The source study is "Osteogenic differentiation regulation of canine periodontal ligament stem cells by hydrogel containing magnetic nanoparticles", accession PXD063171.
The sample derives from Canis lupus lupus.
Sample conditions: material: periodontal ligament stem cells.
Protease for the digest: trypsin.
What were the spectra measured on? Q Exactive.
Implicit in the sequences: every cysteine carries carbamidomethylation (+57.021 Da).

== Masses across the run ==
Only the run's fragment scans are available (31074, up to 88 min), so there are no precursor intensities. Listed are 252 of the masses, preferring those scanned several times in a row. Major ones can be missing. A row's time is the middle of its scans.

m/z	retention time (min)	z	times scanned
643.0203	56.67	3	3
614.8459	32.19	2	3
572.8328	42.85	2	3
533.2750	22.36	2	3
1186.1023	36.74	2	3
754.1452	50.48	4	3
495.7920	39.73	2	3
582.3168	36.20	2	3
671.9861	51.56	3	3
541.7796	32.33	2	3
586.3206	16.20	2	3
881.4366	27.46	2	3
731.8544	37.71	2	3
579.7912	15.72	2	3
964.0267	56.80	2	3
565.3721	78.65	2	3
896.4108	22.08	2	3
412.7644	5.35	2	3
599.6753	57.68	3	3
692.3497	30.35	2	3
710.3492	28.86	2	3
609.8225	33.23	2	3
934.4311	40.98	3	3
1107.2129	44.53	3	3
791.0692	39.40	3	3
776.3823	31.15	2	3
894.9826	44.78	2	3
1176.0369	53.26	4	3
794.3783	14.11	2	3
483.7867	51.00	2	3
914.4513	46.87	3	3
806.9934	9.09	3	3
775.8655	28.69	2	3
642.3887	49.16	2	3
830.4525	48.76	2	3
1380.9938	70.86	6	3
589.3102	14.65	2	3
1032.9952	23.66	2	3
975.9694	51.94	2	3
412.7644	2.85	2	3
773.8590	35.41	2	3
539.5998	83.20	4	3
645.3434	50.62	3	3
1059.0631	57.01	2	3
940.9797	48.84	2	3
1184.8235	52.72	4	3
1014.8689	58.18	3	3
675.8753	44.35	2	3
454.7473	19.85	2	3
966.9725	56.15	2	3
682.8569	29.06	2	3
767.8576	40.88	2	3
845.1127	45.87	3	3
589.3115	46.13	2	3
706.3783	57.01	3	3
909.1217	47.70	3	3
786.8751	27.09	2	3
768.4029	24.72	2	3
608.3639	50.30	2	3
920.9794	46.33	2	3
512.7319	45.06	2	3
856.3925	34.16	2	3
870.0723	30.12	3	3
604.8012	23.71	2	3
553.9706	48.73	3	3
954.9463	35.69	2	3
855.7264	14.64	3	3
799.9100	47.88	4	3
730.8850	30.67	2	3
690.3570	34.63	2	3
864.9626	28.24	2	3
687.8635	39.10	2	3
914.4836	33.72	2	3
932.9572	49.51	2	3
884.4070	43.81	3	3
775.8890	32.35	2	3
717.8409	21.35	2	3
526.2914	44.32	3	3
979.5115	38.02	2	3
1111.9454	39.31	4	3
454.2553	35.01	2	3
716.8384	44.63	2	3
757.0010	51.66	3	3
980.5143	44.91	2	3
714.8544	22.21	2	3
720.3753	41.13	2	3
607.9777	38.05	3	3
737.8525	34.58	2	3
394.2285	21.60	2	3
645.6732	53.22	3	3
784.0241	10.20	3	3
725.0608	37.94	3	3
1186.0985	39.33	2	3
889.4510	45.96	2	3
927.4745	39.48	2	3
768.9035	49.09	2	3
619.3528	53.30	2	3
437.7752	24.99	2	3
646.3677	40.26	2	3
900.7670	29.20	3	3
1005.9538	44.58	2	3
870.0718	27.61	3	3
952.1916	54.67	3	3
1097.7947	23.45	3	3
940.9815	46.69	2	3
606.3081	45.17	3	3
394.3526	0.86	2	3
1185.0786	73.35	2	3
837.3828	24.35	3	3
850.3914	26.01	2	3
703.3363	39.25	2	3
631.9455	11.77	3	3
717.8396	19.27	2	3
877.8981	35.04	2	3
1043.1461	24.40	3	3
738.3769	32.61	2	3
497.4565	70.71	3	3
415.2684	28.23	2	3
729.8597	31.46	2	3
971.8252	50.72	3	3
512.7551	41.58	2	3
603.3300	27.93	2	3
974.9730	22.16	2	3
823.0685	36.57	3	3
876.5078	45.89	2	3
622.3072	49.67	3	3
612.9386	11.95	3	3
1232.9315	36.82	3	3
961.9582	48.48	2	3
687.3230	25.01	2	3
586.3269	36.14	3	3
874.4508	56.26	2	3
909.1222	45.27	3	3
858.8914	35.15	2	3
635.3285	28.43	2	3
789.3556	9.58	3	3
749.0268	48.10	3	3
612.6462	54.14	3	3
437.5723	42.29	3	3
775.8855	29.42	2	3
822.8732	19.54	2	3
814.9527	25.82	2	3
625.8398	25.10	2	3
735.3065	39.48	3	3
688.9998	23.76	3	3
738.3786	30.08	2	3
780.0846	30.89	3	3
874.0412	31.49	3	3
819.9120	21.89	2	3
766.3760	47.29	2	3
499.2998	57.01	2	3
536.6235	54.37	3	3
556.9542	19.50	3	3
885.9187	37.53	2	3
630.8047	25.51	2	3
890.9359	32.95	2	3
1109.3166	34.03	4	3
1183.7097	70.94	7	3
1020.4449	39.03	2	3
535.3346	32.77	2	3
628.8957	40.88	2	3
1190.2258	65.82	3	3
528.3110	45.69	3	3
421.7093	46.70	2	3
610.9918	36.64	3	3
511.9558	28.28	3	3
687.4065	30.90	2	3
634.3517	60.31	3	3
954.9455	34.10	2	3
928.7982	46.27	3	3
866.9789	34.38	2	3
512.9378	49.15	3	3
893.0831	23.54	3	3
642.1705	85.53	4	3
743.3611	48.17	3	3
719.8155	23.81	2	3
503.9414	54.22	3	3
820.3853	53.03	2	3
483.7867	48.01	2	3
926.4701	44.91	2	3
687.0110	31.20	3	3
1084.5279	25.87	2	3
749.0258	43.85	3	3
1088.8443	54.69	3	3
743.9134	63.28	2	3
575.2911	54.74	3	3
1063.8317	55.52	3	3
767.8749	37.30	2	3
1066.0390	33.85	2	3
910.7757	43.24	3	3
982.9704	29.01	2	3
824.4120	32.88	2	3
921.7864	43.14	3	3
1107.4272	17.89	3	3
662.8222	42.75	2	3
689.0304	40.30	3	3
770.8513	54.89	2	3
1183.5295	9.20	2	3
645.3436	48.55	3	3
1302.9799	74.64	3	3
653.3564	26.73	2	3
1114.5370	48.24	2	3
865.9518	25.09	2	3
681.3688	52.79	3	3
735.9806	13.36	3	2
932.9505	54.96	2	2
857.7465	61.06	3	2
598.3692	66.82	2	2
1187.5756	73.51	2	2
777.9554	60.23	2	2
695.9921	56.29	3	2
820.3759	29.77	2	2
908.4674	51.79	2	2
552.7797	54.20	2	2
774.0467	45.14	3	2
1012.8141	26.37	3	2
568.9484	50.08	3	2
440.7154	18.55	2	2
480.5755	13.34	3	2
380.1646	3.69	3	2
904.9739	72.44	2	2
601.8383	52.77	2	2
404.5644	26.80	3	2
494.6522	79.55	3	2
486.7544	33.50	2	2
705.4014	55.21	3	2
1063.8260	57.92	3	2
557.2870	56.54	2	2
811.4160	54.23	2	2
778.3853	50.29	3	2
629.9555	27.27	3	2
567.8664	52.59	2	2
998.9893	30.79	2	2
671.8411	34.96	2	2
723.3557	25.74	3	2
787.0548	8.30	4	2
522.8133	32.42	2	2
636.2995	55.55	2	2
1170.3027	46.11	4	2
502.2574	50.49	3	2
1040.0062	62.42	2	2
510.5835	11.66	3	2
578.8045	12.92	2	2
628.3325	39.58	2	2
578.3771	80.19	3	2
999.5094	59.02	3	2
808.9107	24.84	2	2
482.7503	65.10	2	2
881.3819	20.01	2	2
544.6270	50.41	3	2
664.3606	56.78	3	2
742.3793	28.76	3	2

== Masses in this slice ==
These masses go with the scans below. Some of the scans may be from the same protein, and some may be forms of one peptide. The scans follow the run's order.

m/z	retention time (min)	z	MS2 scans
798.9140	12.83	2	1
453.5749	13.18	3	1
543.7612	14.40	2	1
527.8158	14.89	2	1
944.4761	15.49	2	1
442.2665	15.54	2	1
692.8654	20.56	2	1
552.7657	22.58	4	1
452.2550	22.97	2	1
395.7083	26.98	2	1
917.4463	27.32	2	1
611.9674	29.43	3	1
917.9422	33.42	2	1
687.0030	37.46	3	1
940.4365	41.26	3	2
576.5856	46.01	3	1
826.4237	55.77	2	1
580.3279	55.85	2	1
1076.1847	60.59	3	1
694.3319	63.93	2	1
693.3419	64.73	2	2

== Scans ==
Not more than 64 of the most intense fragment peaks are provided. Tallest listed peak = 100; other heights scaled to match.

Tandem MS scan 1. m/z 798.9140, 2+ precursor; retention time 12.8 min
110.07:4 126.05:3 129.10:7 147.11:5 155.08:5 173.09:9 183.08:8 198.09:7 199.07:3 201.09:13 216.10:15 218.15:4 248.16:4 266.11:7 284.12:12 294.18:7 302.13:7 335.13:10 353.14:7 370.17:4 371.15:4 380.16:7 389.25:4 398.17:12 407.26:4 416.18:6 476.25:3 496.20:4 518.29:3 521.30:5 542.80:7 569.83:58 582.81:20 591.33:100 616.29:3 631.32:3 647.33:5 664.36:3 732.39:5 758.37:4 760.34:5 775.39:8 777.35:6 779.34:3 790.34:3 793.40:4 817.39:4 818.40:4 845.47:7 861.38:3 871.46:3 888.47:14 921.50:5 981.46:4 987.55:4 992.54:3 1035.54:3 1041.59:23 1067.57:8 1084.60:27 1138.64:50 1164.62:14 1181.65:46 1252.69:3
Assignments:
ion	m/z
y1 +K	147.11
y2 +A	218.15
y3 +K(carb)	389.25
y4 +E	518.29
y5 +E	647.33
y6 +Q	775.39
y7 +I	888.47
y8 +V	987.55
y9 +P	1084.60
y9++	542.80
y10 +P	1181.65
y10++	591.33
b2 +EA	201.09
b3 +T	302.13
b4 +N	416.18
y1-H2O	129.10
y6-NH3	758.37
y9-NH3	1067.57
y10-NH3	1164.62
y10-NH3++	582.81
b2-H2O	183.08
b3-H2O	284.12
b4-H2O	398.17
b5-NH3	496.20
a2	173.09
int TN-H2O	198.09
int TN	216.10
int PPV	294.18
int PPVI	407.26
int PPVIQE	664.36
Likeliest peptide: EATNPPVIQEEK(carb)AK (high)

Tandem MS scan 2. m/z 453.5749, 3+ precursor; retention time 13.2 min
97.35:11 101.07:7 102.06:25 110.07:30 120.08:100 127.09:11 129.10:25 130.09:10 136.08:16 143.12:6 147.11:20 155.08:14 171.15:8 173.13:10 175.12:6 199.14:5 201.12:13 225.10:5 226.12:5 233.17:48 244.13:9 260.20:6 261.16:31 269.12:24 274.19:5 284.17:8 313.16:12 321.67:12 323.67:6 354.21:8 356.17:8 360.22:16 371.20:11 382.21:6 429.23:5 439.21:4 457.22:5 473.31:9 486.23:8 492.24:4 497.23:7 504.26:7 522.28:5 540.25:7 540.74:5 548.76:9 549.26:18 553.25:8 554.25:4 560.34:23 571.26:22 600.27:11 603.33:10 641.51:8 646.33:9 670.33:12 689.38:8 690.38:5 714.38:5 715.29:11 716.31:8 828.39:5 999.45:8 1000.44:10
Assignments:
ion	m/z
y1 +K	147.11
y2 +N	261.16
y3 +V	360.22
y4 +L	473.31
y5 +S	560.34
y6 +E	689.38
b3 +FAH	356.17
b4 +T	457.22
b5 +N	571.26
b6 +V	670.33
y1-H2O	129.10
y1-NH3	130.09
y2-NH3	244.13
b4-H2O	439.21
b5-H2O	553.25
int SL-CO	173.13
int SL	201.12
int VESL	429.23
E immonium	102.06
H immonium	110.07
F immonium	120.08
Likeliest peptide: FAHTNVESLVNK (very high)

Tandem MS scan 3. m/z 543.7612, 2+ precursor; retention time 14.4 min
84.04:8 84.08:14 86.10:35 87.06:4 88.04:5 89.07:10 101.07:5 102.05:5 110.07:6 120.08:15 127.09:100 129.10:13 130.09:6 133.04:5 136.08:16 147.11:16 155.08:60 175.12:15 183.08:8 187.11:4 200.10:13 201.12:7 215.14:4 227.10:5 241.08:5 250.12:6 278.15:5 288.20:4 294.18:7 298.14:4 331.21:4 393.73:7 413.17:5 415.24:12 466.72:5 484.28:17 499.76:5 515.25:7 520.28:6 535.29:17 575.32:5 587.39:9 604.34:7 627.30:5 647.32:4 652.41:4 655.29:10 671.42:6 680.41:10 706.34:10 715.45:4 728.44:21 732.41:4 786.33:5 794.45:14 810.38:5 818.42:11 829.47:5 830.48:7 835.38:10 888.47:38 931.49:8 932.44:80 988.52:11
Assignments:
ion	m/z
y1 +K	147.11
y2 +M	278.15
y4 +EL	520.28
y6 +AD	706.34
y7 +E	835.38
y8 +P	932.44
y8++	466.72
y9++ +P	515.25
b2 +GP	155.08
y1-H2O	129.10
y1-NH3	130.09
a2	127.09
int PE	227.10
int PEA	298.14
int PEAD	413.17
int PEADEL	655.29
E-H2O immonium	84.04
K-NH3 immonium	84.08
L/I immonium	86.10
D immonium	88.04
E immonium	102.05
Likeliest peptide: GPPEADELMK (very high)
Looks chimeric with: AQCGGGLLGVR (2+, m/z 544.29): y1 175.12, b2 200.10, y3 331.21, y7 671.42, y8 728.44, y9 888.47

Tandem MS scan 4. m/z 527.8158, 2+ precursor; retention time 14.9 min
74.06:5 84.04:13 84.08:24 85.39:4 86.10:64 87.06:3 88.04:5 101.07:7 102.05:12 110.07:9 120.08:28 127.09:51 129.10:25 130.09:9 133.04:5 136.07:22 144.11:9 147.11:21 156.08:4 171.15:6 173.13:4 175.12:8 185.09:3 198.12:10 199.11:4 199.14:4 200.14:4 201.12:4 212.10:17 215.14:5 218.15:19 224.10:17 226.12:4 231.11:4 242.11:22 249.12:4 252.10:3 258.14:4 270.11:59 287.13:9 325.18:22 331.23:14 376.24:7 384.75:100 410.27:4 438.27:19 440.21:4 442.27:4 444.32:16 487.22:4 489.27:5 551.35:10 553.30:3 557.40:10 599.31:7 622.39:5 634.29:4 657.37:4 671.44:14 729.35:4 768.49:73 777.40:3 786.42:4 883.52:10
Assignments:
ion	m/z
y1 +K	147.11
y2 +A	218.15
y3 +I	331.23
y4 +I	444.32
y5 +I	557.40
y6 +N	671.44
y7 +P	768.49
y7++	384.75
y8 +D	883.52
y8++	442.27
b2 +K(carb)D	287.13
y1-H2O	129.10
y1-NH3	130.09
y2-H2O	200.14
y2-NH3	201.12
y7-NH3++	376.24
b2-NH3	270.11
a1	144.11
int PN	212.10
int PNI	325.18
int PNII	438.27
int DPNI	440.21
int PNIII	551.35
int PNIIIA	622.39
K-NH3 immonium	84.08
L/I immonium	86.10
N immonium	87.06
D immonium	88.04
Likeliest peptide: K(carb)DPNIIIAK (high)

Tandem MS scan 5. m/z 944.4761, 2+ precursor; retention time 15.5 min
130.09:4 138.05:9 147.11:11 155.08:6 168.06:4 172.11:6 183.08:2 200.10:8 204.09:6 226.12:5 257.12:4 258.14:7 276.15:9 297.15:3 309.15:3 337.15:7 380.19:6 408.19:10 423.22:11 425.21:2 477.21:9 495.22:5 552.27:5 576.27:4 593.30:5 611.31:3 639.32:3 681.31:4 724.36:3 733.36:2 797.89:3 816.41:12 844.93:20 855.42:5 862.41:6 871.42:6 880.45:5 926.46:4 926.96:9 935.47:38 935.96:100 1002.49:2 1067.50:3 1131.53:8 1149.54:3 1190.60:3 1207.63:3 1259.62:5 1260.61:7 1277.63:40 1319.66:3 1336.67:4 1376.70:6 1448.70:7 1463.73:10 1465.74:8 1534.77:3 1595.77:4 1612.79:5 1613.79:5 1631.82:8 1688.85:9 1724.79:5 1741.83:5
Assignments:
ion	m/z
y1 +K	147.11
y2 +E	276.15
y3 +F	423.22
y4 +E	552.27
y5 +E	681.31
y8 +RTE	1067.50
y10 +PL	1277.63
y10++	639.32
y11 +V	1376.70
y12 +S	1463.73
y13 +A	1534.77
y14 +P	1631.82
y14++	816.41
y15 +G	1688.85
y15++	844.93
y16++ +A	880.45
b2 +QA	200.10
b3 +G	257.12
b5 +PA	425.21
b7 +SV	611.31
b12	1207.63
b13 +E	1336.67
b14++ +E	733.36
b15 +F	1612.79
b16 +E	1741.83
b16++	871.42
y1-NH3	130.09
y2-H2O	258.14
y10-H2O	1259.62
y10-NH3	1260.61
b2-NH3	183.08
b4-NH3	337.15
b5-NH3	408.19
b6-NH3	495.22
b7-H2O	593.30
b12-NH3	1190.60
b13-NH3	1319.66
b14-NH3	1448.70
b14-H2O++	724.36
b15-NH3	1595.77
b15-H2O++	797.89
b16-NH3	1724.79
b16-H2O++	862.41
a2	172.11
precursor-H2O++	935.47
precursor-NH3++	935.96
int GP	155.08
int AGP	226.12
int AGPA	297.15
b15 13C	1613.79
Likeliest peptide: QAGPASVPLRTEEEFEK (very high)

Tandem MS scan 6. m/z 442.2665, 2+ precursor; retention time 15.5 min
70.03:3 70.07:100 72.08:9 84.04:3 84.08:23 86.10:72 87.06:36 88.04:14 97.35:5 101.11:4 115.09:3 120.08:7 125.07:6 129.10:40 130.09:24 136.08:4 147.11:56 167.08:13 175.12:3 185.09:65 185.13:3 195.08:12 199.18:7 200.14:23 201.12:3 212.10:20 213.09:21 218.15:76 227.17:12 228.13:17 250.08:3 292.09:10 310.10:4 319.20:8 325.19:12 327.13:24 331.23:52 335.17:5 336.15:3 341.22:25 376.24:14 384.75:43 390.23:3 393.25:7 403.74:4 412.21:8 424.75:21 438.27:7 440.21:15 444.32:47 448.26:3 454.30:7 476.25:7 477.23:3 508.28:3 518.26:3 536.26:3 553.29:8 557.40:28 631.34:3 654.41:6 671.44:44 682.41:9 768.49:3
Compared with scan 4, this peptide measures about 171.10 Da lighter. Recurring here: that scan's y1, y2, y3, y4, y5, y6, y7 and y7++.
Assignments:
ion	m/z
y1 +K	147.11
y2 +A	218.15
y3 +I	331.23
y4 +I	444.32
y5 +I	557.40
y6 +N	671.44
y7 +P	768.49
y7++	384.75
b2 +DP	213.09
b3 +N	327.13
b4 +I	440.21
b5 +I	553.29
y1-H2O	129.10
y1-NH3	130.09
y2-H2O	200.14
y2-NH3	201.12
y6-NH3	654.41
y7-NH3++	376.24
b2-H2O	195.08
b3-NH3	310.10
b5-NH3	536.26
a1	88.04
a2	185.09
a4	412.21
int IA	185.13
int II-CO	199.18
int PN	212.10
int II	227.17
int NI	228.13
int PNI	325.19
int NII	341.22
int PNII	438.27
int NIII	454.30
P immonium	70.07
K-NH3 immonium	84.08
L/I immonium	86.10
N immonium	87.06
K immonium	101.11
Likeliest peptide: DPNIIIAK (very high)

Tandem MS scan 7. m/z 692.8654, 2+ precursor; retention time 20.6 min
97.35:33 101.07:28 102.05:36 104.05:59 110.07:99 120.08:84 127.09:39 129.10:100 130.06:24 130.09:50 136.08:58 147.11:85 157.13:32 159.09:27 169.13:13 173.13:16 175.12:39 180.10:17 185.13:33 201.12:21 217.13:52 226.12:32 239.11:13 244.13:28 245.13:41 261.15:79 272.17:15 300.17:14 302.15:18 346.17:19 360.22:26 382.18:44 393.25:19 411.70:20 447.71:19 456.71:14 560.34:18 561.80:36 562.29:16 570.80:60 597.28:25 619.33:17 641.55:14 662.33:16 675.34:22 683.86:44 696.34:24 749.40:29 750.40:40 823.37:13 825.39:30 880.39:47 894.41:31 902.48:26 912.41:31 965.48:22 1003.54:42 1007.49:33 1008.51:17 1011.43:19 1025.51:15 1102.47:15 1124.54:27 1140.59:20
Assignments:
ion	m/z
y1 +K	147.11
y2 +N	261.15
y3 +V	360.22
y5 +SL	560.34
y8 +NVE	902.48
y9 +T	1003.54
y10 +H	1140.59
y10++	570.80
b2 +(+26)-FA	245.13
b3 +H	382.18
b5 +TN	597.28
b6 +V	696.34
b7 +E	825.39
b8 +S	912.41
b8++	456.71
b9 +L	1025.51
y1-H2O	129.10
y1-NH3	130.09
y2-NH3	244.13
y10-H2O++	561.80
y10-NH3++	562.29
b8-H2O	894.41
b8-H2O++	447.71
b9-H2O	1007.49
a2	217.13
precursor-H2O++	683.86
int SL-CO	173.13
int SL	201.12
int HT	239.11
E immonium	102.05
H immonium	110.07
F immonium	120.08
Likeliest peptide: (+26)-FAHTNVESLVNK (very low)

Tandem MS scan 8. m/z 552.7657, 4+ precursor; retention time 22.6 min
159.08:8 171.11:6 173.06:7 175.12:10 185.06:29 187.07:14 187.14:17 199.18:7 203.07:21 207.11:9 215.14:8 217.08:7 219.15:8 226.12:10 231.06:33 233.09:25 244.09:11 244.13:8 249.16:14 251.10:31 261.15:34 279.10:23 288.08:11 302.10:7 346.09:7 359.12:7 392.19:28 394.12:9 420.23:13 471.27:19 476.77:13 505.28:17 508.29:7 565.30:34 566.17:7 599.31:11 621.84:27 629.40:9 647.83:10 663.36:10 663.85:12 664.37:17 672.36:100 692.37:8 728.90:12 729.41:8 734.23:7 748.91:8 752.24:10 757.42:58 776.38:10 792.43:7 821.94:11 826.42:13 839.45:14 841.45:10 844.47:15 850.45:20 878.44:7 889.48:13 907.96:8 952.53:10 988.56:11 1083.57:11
Assignments:
ion	m/z
y2 +NK	261.15
y3 +M	392.19
y4 +L	505.28
y7 +PSH	826.42
y9++ +FR	565.30
y10++ +L	621.84
y11++ +T	672.36
y12++ +I	728.90
y13++ +G	757.42
y14++ +E	821.94
y15++ +G	850.45
y16++ +D	907.96
b2 +YD	279.10
b3 +D	394.12
b5 +DG	566.17
b7 +EG	752.24
y2-NH3	244.13
y11-H2O++	663.36
y11-NH3++	663.85
y13-NH3++	748.91
y15-H2O++	841.45
a2	251.10
int GE-CO	159.08
int GI	171.11
int DG	173.06
int GE	187.07
int IT-CO	187.14
int DD-CO	203.07
int IT	215.14
int DD	231.06
int GEG	244.09
int DDG	288.08
int DGE	302.10
int DDD	346.09
int DGEG	359.12
Likeliest peptide: YDDDGEGITLFRPSHLMNK (very high)

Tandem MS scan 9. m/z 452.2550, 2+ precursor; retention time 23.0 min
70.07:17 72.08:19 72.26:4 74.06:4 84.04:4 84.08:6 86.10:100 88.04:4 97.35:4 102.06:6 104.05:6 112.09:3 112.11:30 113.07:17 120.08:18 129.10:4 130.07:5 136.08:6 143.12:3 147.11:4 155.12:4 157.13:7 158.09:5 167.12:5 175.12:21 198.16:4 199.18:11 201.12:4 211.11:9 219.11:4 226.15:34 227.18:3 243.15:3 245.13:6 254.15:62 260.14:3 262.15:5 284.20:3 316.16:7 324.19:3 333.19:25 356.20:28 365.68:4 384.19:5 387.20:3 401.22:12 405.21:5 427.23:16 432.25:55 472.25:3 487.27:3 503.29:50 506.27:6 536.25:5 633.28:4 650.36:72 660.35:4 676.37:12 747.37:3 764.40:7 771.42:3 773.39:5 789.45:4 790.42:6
Assignments:
ion	m/z
y1 +R	175.12
y2 +S	262.15
y3 +A	333.19
y4 +V	432.25
y5 +A	503.29
y6 +F	650.36
y7 +N	764.40
b2 +(+26)-LN	254.15
b3 +F	401.22
b4 +A	472.25
y1-NH3	158.09
y2-NH3	245.13
y3-NH3	316.16
y7-NH3	747.37
b3-NH3	384.19
a1	112.11
a2	226.15
int FA	219.11
V immonium	72.08
L/I immonium	86.10
R-NH3 immonium	112.09
F immonium	120.08
Likeliest peptide: (+26)-LNFAVASR (moderate)

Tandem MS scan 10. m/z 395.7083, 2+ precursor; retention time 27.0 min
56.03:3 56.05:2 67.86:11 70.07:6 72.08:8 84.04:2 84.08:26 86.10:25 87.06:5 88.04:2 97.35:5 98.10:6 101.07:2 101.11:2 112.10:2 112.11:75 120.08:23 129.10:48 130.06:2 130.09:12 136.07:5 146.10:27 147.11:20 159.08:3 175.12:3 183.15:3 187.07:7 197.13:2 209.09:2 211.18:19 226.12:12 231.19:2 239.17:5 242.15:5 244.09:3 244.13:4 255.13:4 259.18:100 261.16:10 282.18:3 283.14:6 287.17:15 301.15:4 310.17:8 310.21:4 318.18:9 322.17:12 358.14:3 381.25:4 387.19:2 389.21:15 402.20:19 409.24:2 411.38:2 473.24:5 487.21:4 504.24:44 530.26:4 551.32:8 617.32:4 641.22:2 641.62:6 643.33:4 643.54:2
Assignments:
ion	m/z
y1 +K	147.11
y2 +N	261.16
y3 +G	318.18
y4 +A	389.21
y5 +D	504.24
y6 +L	617.32
b2 +(+26)-FL	287.17
b3 +D	402.20
b4 +A	473.24
b5 +G	530.26
y1-H2O	129.10
y1-NH3	130.09
y2-NH3	244.13
y3-NH3	301.15
y5-NH3	487.21
a1	146.10
a2	259.18
precursor-NH3++	387.19
int DA-CO	159.08
int DA	187.07
int DAG	244.09
int DAGN	358.14
K-NH3 immonium	84.08
L/I immonium	86.10
N immonium	87.06
D immonium	88.04
K immonium	101.11
F immonium	120.08
Likeliest peptide: (+26)-FLDAGNK (high)

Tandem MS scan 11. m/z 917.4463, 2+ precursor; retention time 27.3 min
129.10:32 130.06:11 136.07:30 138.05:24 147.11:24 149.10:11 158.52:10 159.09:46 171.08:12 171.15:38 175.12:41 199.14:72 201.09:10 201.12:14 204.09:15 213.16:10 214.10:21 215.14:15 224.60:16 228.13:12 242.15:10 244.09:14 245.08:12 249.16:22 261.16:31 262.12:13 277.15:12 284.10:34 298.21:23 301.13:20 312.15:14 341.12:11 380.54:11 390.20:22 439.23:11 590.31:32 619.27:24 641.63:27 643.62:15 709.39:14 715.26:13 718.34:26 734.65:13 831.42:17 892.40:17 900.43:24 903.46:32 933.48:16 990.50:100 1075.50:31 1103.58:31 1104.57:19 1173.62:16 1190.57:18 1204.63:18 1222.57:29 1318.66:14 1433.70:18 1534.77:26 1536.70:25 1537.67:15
Assignments:
ion	m/z
y1 +K	147.11
y2 +N	261.16
y3 +E	390.20
y5 +ND	619.27
y6 +V	718.34
y7 +I	831.42
y9 +DE	1075.50
y10 +F	1222.57
y13 +AEN	1536.70
b2 +VV	199.14
b3 +V	298.21
y1-H2O	129.10
a2	171.15
Likeliest peptide: VVVAENFDEIVNDENK (very high)
Looks chimeric with: WNTDNTLGTEISLENK (2+, m/z 917.94): b2 301.13, y5 590.31, y8 933.48, y13 1433.70, y14 1534.77

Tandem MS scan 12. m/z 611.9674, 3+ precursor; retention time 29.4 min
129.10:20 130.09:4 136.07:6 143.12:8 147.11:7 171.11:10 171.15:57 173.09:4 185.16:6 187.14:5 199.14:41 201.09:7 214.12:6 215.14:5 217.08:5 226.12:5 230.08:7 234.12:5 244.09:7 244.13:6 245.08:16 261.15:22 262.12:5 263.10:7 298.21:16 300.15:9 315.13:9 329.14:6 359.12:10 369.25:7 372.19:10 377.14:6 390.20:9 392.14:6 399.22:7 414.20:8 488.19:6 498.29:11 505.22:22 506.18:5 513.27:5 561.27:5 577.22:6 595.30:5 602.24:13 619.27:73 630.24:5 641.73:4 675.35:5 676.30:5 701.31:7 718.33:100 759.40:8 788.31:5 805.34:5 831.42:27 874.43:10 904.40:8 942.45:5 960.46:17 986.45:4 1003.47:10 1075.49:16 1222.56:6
Same neutral mass as scan 11, in a different charge state, but 2 min later. The peaks in common include scan 11's y1, y2, y3, y5, y6, y7, y9 and y10.
Assignments:
ion	m/z
y1 +K	147.11
y2 +N	261.15
y3 +E	390.20
y4 +D	505.22
y5 +N	619.27
y6 +V	718.33
y7 +I	831.42
y8 +E	960.46
y9 +D	1075.49
y10 +F	1222.56
b2 +VV	199.14
b3 +V	298.21
b4 +A	369.25
b5 +E	498.29
b7 +NF	759.40
b8 +D	874.43
b9 +E	1003.47
y1-H2O	129.10
y1-NH3	130.09
y2-NH3	244.13
y3-H2O	372.19
y5-NH3	602.24
y6-NH3	701.31
y8-H2O	942.45
b6-NH3	595.30
b9-NH3	986.45
a2	171.15
int VA-CO	143.12
int VA	171.11
int AE-CO	173.09
int AE	201.09
int VN	214.12
int DE-CO	217.08
int ND	230.08
int NF-CO	234.12
int EN	244.09
int DE	245.08
int NF	262.12
int FD	263.10
int VAE	300.15
int AEN	315.13
int VND	329.14
int NDE	359.12
int NFD	377.14
int FDE	392.14
int VVAE	399.22
int VAEN	414.20
int ENFD	506.18
Likeliest peptide: VVVAENFDEIVNDENK (very high)

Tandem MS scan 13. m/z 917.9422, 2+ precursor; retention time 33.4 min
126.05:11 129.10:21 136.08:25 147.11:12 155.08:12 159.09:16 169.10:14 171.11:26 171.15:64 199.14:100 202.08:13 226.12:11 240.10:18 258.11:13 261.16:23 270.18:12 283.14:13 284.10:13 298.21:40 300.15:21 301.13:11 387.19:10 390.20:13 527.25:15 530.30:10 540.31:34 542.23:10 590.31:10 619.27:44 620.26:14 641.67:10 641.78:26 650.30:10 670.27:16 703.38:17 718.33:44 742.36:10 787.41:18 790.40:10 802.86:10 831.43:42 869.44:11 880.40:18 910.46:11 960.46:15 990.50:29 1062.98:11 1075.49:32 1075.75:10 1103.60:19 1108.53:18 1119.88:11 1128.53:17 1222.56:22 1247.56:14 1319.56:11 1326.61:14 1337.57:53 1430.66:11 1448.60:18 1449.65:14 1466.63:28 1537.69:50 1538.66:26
Relative to scan 12, this peptide measures about 0.99 Da heavier. Shared peaks include that scan's y2, y3, y5, y6, y7, y8, y9 and y10.
Assignments:
ion	m/z
y1 +K	147.11
y2 +N	261.16
y3 +E	390.20
y5 +ND	619.27
y6 +V	718.33
y7 +I	831.43
y8 +E	960.46
y9 +D	1075.49
y10 +F	1222.56
y11 +N(deam)	1337.57
y12 +E	1466.63
y13 +A	1537.69
b2 +VV	199.14
b3 +V	298.21
y1-H2O	129.10
y11-H2O	1319.56
y12-H2O	1448.60
a2	171.15
int VA	171.11
int VVA	270.18
int VAE	300.15
Likeliest peptide: VVVAEN(deam)FDEIVNDENK (very high)

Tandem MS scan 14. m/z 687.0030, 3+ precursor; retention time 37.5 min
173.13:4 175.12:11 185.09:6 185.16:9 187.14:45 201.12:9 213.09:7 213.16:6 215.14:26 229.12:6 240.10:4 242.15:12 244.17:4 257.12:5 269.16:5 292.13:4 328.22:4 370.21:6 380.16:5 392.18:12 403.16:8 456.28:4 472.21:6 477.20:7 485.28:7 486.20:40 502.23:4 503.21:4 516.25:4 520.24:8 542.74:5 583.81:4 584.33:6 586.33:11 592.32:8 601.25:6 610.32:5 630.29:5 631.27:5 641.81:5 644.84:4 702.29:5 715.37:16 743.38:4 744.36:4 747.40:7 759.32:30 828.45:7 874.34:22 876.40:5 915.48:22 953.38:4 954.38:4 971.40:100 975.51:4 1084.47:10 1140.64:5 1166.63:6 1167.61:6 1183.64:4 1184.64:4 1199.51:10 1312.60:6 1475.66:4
Assignments:
ion	m/z
y1 +R	175.12
y3 +CH	472.21
y4 +E	601.25
y5 +T	702.29
y6 +G	759.32
y6++	380.16
y7 +D	874.34
y8 +P	971.40
y8++	486.20
y9 +I	1084.47
y9++	542.74
y10 +D	1199.51
y12 +YL	1475.66
b2 +TL	215.14
b3 +L	328.22
b4 +Q	456.28
b6 +QY	747.40
b8 +LD	975.51
y8-H2O	953.38
y8-NH3	954.38
y8-H2O++	477.20
a2	187.14
int PD-CO	185.09
int LD-CO	201.12
int PD	213.09
int LD	229.12
int LQ	242.15
int QQ	257.12
int QY	292.13
int LQQ	370.21
int YLD	392.18
int QYLD	520.24
Likeliest peptide: TLLQQYLDIPDGTECHR (very high)

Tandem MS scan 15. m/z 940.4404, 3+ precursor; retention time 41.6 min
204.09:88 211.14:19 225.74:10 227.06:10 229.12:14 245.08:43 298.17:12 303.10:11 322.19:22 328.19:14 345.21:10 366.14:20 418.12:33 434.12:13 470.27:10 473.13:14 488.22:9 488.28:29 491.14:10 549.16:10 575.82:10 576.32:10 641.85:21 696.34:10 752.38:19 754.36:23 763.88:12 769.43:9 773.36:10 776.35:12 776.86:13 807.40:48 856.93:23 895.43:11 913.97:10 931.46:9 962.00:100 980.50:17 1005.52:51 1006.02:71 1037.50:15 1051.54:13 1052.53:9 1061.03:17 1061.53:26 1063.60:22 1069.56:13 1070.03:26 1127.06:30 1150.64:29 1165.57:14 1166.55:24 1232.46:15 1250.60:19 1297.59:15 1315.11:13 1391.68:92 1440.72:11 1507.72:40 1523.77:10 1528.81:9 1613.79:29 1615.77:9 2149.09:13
Assignments: no ion series assigned
Likeliest peptide: no peptide assigned

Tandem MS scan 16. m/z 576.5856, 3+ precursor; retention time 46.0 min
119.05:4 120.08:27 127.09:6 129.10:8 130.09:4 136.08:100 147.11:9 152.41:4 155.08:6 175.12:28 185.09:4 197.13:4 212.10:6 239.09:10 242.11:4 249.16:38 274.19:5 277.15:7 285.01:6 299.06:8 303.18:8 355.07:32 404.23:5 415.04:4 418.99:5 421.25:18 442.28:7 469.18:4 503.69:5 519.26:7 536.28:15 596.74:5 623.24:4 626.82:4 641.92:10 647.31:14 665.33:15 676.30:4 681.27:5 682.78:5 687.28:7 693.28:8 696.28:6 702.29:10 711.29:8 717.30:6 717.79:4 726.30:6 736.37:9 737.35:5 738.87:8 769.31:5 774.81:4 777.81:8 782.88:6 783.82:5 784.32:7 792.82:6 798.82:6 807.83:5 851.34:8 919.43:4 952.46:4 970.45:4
Assignments: no ion series assigned
Likeliest peptide: unidentified

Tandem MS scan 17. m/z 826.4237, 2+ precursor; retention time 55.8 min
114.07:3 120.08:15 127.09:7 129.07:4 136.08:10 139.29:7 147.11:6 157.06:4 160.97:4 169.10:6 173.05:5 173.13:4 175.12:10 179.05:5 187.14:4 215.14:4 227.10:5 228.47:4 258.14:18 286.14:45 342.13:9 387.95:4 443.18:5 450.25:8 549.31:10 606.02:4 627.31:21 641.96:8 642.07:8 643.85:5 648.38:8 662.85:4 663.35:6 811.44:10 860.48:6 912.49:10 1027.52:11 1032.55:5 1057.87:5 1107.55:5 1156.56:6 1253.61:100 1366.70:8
Assignments:
ion	m/z
y1 +R	175.12
y4 +GFA	450.25
y5 +V	549.31
y6 +V	648.38
y7 +Y	811.44
y8 +T	912.49
y9 +D	1027.52
y10 +E	1156.56
y11 +P	1253.61
y11++	627.31
y12 +L	1366.70
b2 +DG	173.05
b3 +L	286.14
a3	258.14
int PE	227.10
int PED	342.13
int PEDT	443.18
F immonium	120.08
Y immonium	136.08
Likeliest peptide: DGLLPEDTYVVGFAR (very high)

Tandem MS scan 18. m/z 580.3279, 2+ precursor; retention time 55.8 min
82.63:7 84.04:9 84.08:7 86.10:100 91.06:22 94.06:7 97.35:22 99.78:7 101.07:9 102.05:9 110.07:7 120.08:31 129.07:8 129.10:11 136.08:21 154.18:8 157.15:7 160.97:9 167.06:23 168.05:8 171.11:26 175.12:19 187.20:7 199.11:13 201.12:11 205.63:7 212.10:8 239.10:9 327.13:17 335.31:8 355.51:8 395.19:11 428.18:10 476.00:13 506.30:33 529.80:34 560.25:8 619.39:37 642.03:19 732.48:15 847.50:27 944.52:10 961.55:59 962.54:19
Assignments:
ion	m/z
y1 +R	175.12
y4 +ALF	506.30
y5 +L	619.39
y6 +L	732.48
y7 +D	847.50
y8 +N	961.55
y9++ +P	529.80
b2 +TP	199.11
b4 +ND	428.18
y8-NH3	944.52
a2	171.11
int PN	212.10
int PND	327.13
L/I immonium	86.10
F immonium	120.08
Likeliest peptide: TPNDLLALFR (very high)

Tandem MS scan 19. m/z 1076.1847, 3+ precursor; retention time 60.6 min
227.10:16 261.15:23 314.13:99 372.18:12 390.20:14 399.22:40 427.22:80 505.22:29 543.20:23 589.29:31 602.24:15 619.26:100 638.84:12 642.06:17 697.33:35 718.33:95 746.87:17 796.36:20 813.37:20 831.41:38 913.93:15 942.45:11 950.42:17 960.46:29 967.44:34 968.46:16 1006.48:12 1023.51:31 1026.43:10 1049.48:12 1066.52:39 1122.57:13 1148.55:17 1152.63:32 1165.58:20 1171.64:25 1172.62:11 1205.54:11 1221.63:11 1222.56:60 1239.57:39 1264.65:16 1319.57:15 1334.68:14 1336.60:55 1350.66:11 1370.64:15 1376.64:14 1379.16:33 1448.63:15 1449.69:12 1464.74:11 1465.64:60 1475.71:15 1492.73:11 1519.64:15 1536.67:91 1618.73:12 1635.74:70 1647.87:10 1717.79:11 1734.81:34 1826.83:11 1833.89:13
Compared with scan 12, this peptide measures about 1392.65 Da heavier. Recurring here: scan 12's y2, y3, y4, y5, y6, y7 and y8.
Assignments:
ion	m/z
y2 +NK	261.15
y3 +E	390.20
y4 +D	505.22
y5 +N	619.26
y6 +V	718.33
y7 +I	831.41
y8 +E	960.46
y11 +NFD	1336.60
y12 +E	1465.64
y13 +A	1536.67
y14 +V	1635.74
y15 +V	1734.81
y16 +V	1833.89
b3 +SEP	314.13
b4 +I	427.22
b10	1026.43
b12 +PV	1222.56
b13++ +K(carb)	697.33
b14 +V	1492.73
b14++	746.87
y3-H2O	372.18
y5-NH3	602.24
y8-H2O	942.45
y11-NH3	1319.57
y12-NH3	1448.63
y13-NH3	1519.64
y14-NH3	1618.73
y15-NH3	1717.79
b13-NH3	1376.64
b14-NH3	1475.71
a4	399.22
int EP	227.10
int PESND	543.20
Likeliest peptide: SEPIPESNDGPVK(carb)VVVAENFDEIVNDENK (high)

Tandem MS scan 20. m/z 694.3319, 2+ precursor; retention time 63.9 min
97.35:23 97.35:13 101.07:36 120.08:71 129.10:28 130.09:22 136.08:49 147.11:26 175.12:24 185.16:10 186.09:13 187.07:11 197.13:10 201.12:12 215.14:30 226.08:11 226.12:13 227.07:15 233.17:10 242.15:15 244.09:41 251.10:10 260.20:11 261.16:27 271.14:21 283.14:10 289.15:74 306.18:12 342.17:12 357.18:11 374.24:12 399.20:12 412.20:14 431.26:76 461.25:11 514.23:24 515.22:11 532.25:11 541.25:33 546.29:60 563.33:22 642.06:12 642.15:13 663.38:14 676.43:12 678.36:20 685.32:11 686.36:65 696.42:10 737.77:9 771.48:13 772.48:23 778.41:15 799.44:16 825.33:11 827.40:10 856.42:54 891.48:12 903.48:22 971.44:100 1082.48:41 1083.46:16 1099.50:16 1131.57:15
Assignments:
ion	m/z
y1 +K	147.11
y2 +L	260.20
y3 +N	374.24
y4 +G	431.26
y5 +D	546.29
y7 +YF	856.42
y8 +D	971.44
y9 +Q	1099.50
b2 +(fo)-FL	289.15
y1-H2O	129.10
y1-NH3	130.09
y9-NH3	1082.48
y9-H2O++	541.25
b2-H2O	271.14
b3-H2O	399.20
b4-H2O	514.23
b4-NH3	515.22
a2	261.16
precursor-H2O++	685.32
int LQ	242.15
int QD	244.09
int LQD	357.18
Q immonium	101.07
F immonium	120.08
Y immonium	136.08
Likeliest peptide: (fo)-FLQDYFDGNLK (low)

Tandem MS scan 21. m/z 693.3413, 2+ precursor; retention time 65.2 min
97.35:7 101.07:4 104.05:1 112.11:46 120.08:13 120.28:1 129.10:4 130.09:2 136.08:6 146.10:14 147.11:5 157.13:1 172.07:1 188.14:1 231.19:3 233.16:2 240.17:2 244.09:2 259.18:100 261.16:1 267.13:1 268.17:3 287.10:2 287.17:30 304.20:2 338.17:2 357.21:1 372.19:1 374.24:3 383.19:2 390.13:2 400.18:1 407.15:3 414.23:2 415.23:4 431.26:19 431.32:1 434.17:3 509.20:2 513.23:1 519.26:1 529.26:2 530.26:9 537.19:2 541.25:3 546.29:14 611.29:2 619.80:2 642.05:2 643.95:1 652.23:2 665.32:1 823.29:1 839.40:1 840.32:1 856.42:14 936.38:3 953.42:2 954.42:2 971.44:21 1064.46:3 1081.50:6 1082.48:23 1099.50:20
Assignments:
ion	m/z
y1 +K	147.11
y3 +NL	374.24
y4 +G	431.26
y5 +D	546.29
y7 +YF	856.42
y8 +D	971.44
y9 +Q	1099.50
b2 +(+26)-FL	287.17
b3 +Q	415.23
b4 +D	530.26
y1-H2O	129.10
y1-NH3	130.09
y3-NH3	357.21
y4-NH3	414.23
y5-NH3	529.26
y8-NH3	954.42
y9-H2O	1081.50
y9-NH3	1082.48
y9-H2O++	541.25
b4-NH3	513.23
a1	146.10
a2	259.18
int GN	172.07
int QD	244.09
int DGN	287.10
int DGNL	400.18
int QDY	407.15
int FDGN	434.17
Q immonium	101.07
F immonium	120.08
Y immonium	136.08
Likeliest peptide: (+26)-FLQDYFDGNLK (low)

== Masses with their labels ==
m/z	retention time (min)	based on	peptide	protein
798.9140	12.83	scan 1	EATNPPVIQEEK(carb)AK	PDIA3
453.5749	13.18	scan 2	FAHTNVESLVNK	PDIA3
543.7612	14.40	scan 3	GPPEADELMK	G6PD
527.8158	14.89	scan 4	K(carb)DPNIIIAK	PDIA3
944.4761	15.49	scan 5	QAGPASVPLRTEEEFEK	PDIA3
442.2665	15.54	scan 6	DPNIIIAK	PDIA3
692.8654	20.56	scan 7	(+26)-FAHTNVESLVNK (only a guess)	PDIA3, if the peptide is right
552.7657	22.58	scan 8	YDDDGEGITLFRPSHLMNK	PDIA3
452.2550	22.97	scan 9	(+26)-LNFAVASR (uncertain)	PDIA3, if the peptide is right
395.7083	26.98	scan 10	(+26)-FLDAGNK	PDIA3
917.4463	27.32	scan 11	VVVAENFDEIVNDENK	PDIA3
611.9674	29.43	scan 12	VVVAENFDEIVNDENK	PDIA3
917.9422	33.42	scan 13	VVVAEN(deam)FDEIVNDENK	PDIA3
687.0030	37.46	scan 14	TLLQQYLDIPDGTECHR	NDUFA11
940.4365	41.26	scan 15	no label	-
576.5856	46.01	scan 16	no label	-
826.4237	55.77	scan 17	DGLLPEDTYVVGFAR	G6PD
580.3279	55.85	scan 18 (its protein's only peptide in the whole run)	TPNDLLALFR	PXDN (rests on one peptide)
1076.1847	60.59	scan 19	SEPIPESNDGPVK(carb)VVVAENFDEIVNDENK	PDIA3
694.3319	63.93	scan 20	(fo)-FLQDYFDGNLK (uncertain)	PDIA3, if the peptide is right
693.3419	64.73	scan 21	(+26)-FLQDYFDGNLK (only a guess)	PDIA3, if the peptide is right

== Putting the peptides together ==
- Scans 1, 2, 4, 5, 6, 8, 10, 11, 12, 13 and 19: 9 peptides of Protein disulfide-isomerase (PDIA3, A0A8C0NPX9). These scans cover residues 131-147, 184-214, 290-296, 367-395, 425-433 and 483-496 of its 505 residues. Scans 7, 9, 20 and 21 may belong here too.
- Scans 3 and 17: 2 peptides of Glucose-6-phosphate 1-dehydrogenase (G6PD, A0A8I3Q7C5). These scans cover residues 98-112 and 528-537 of its 624 residues.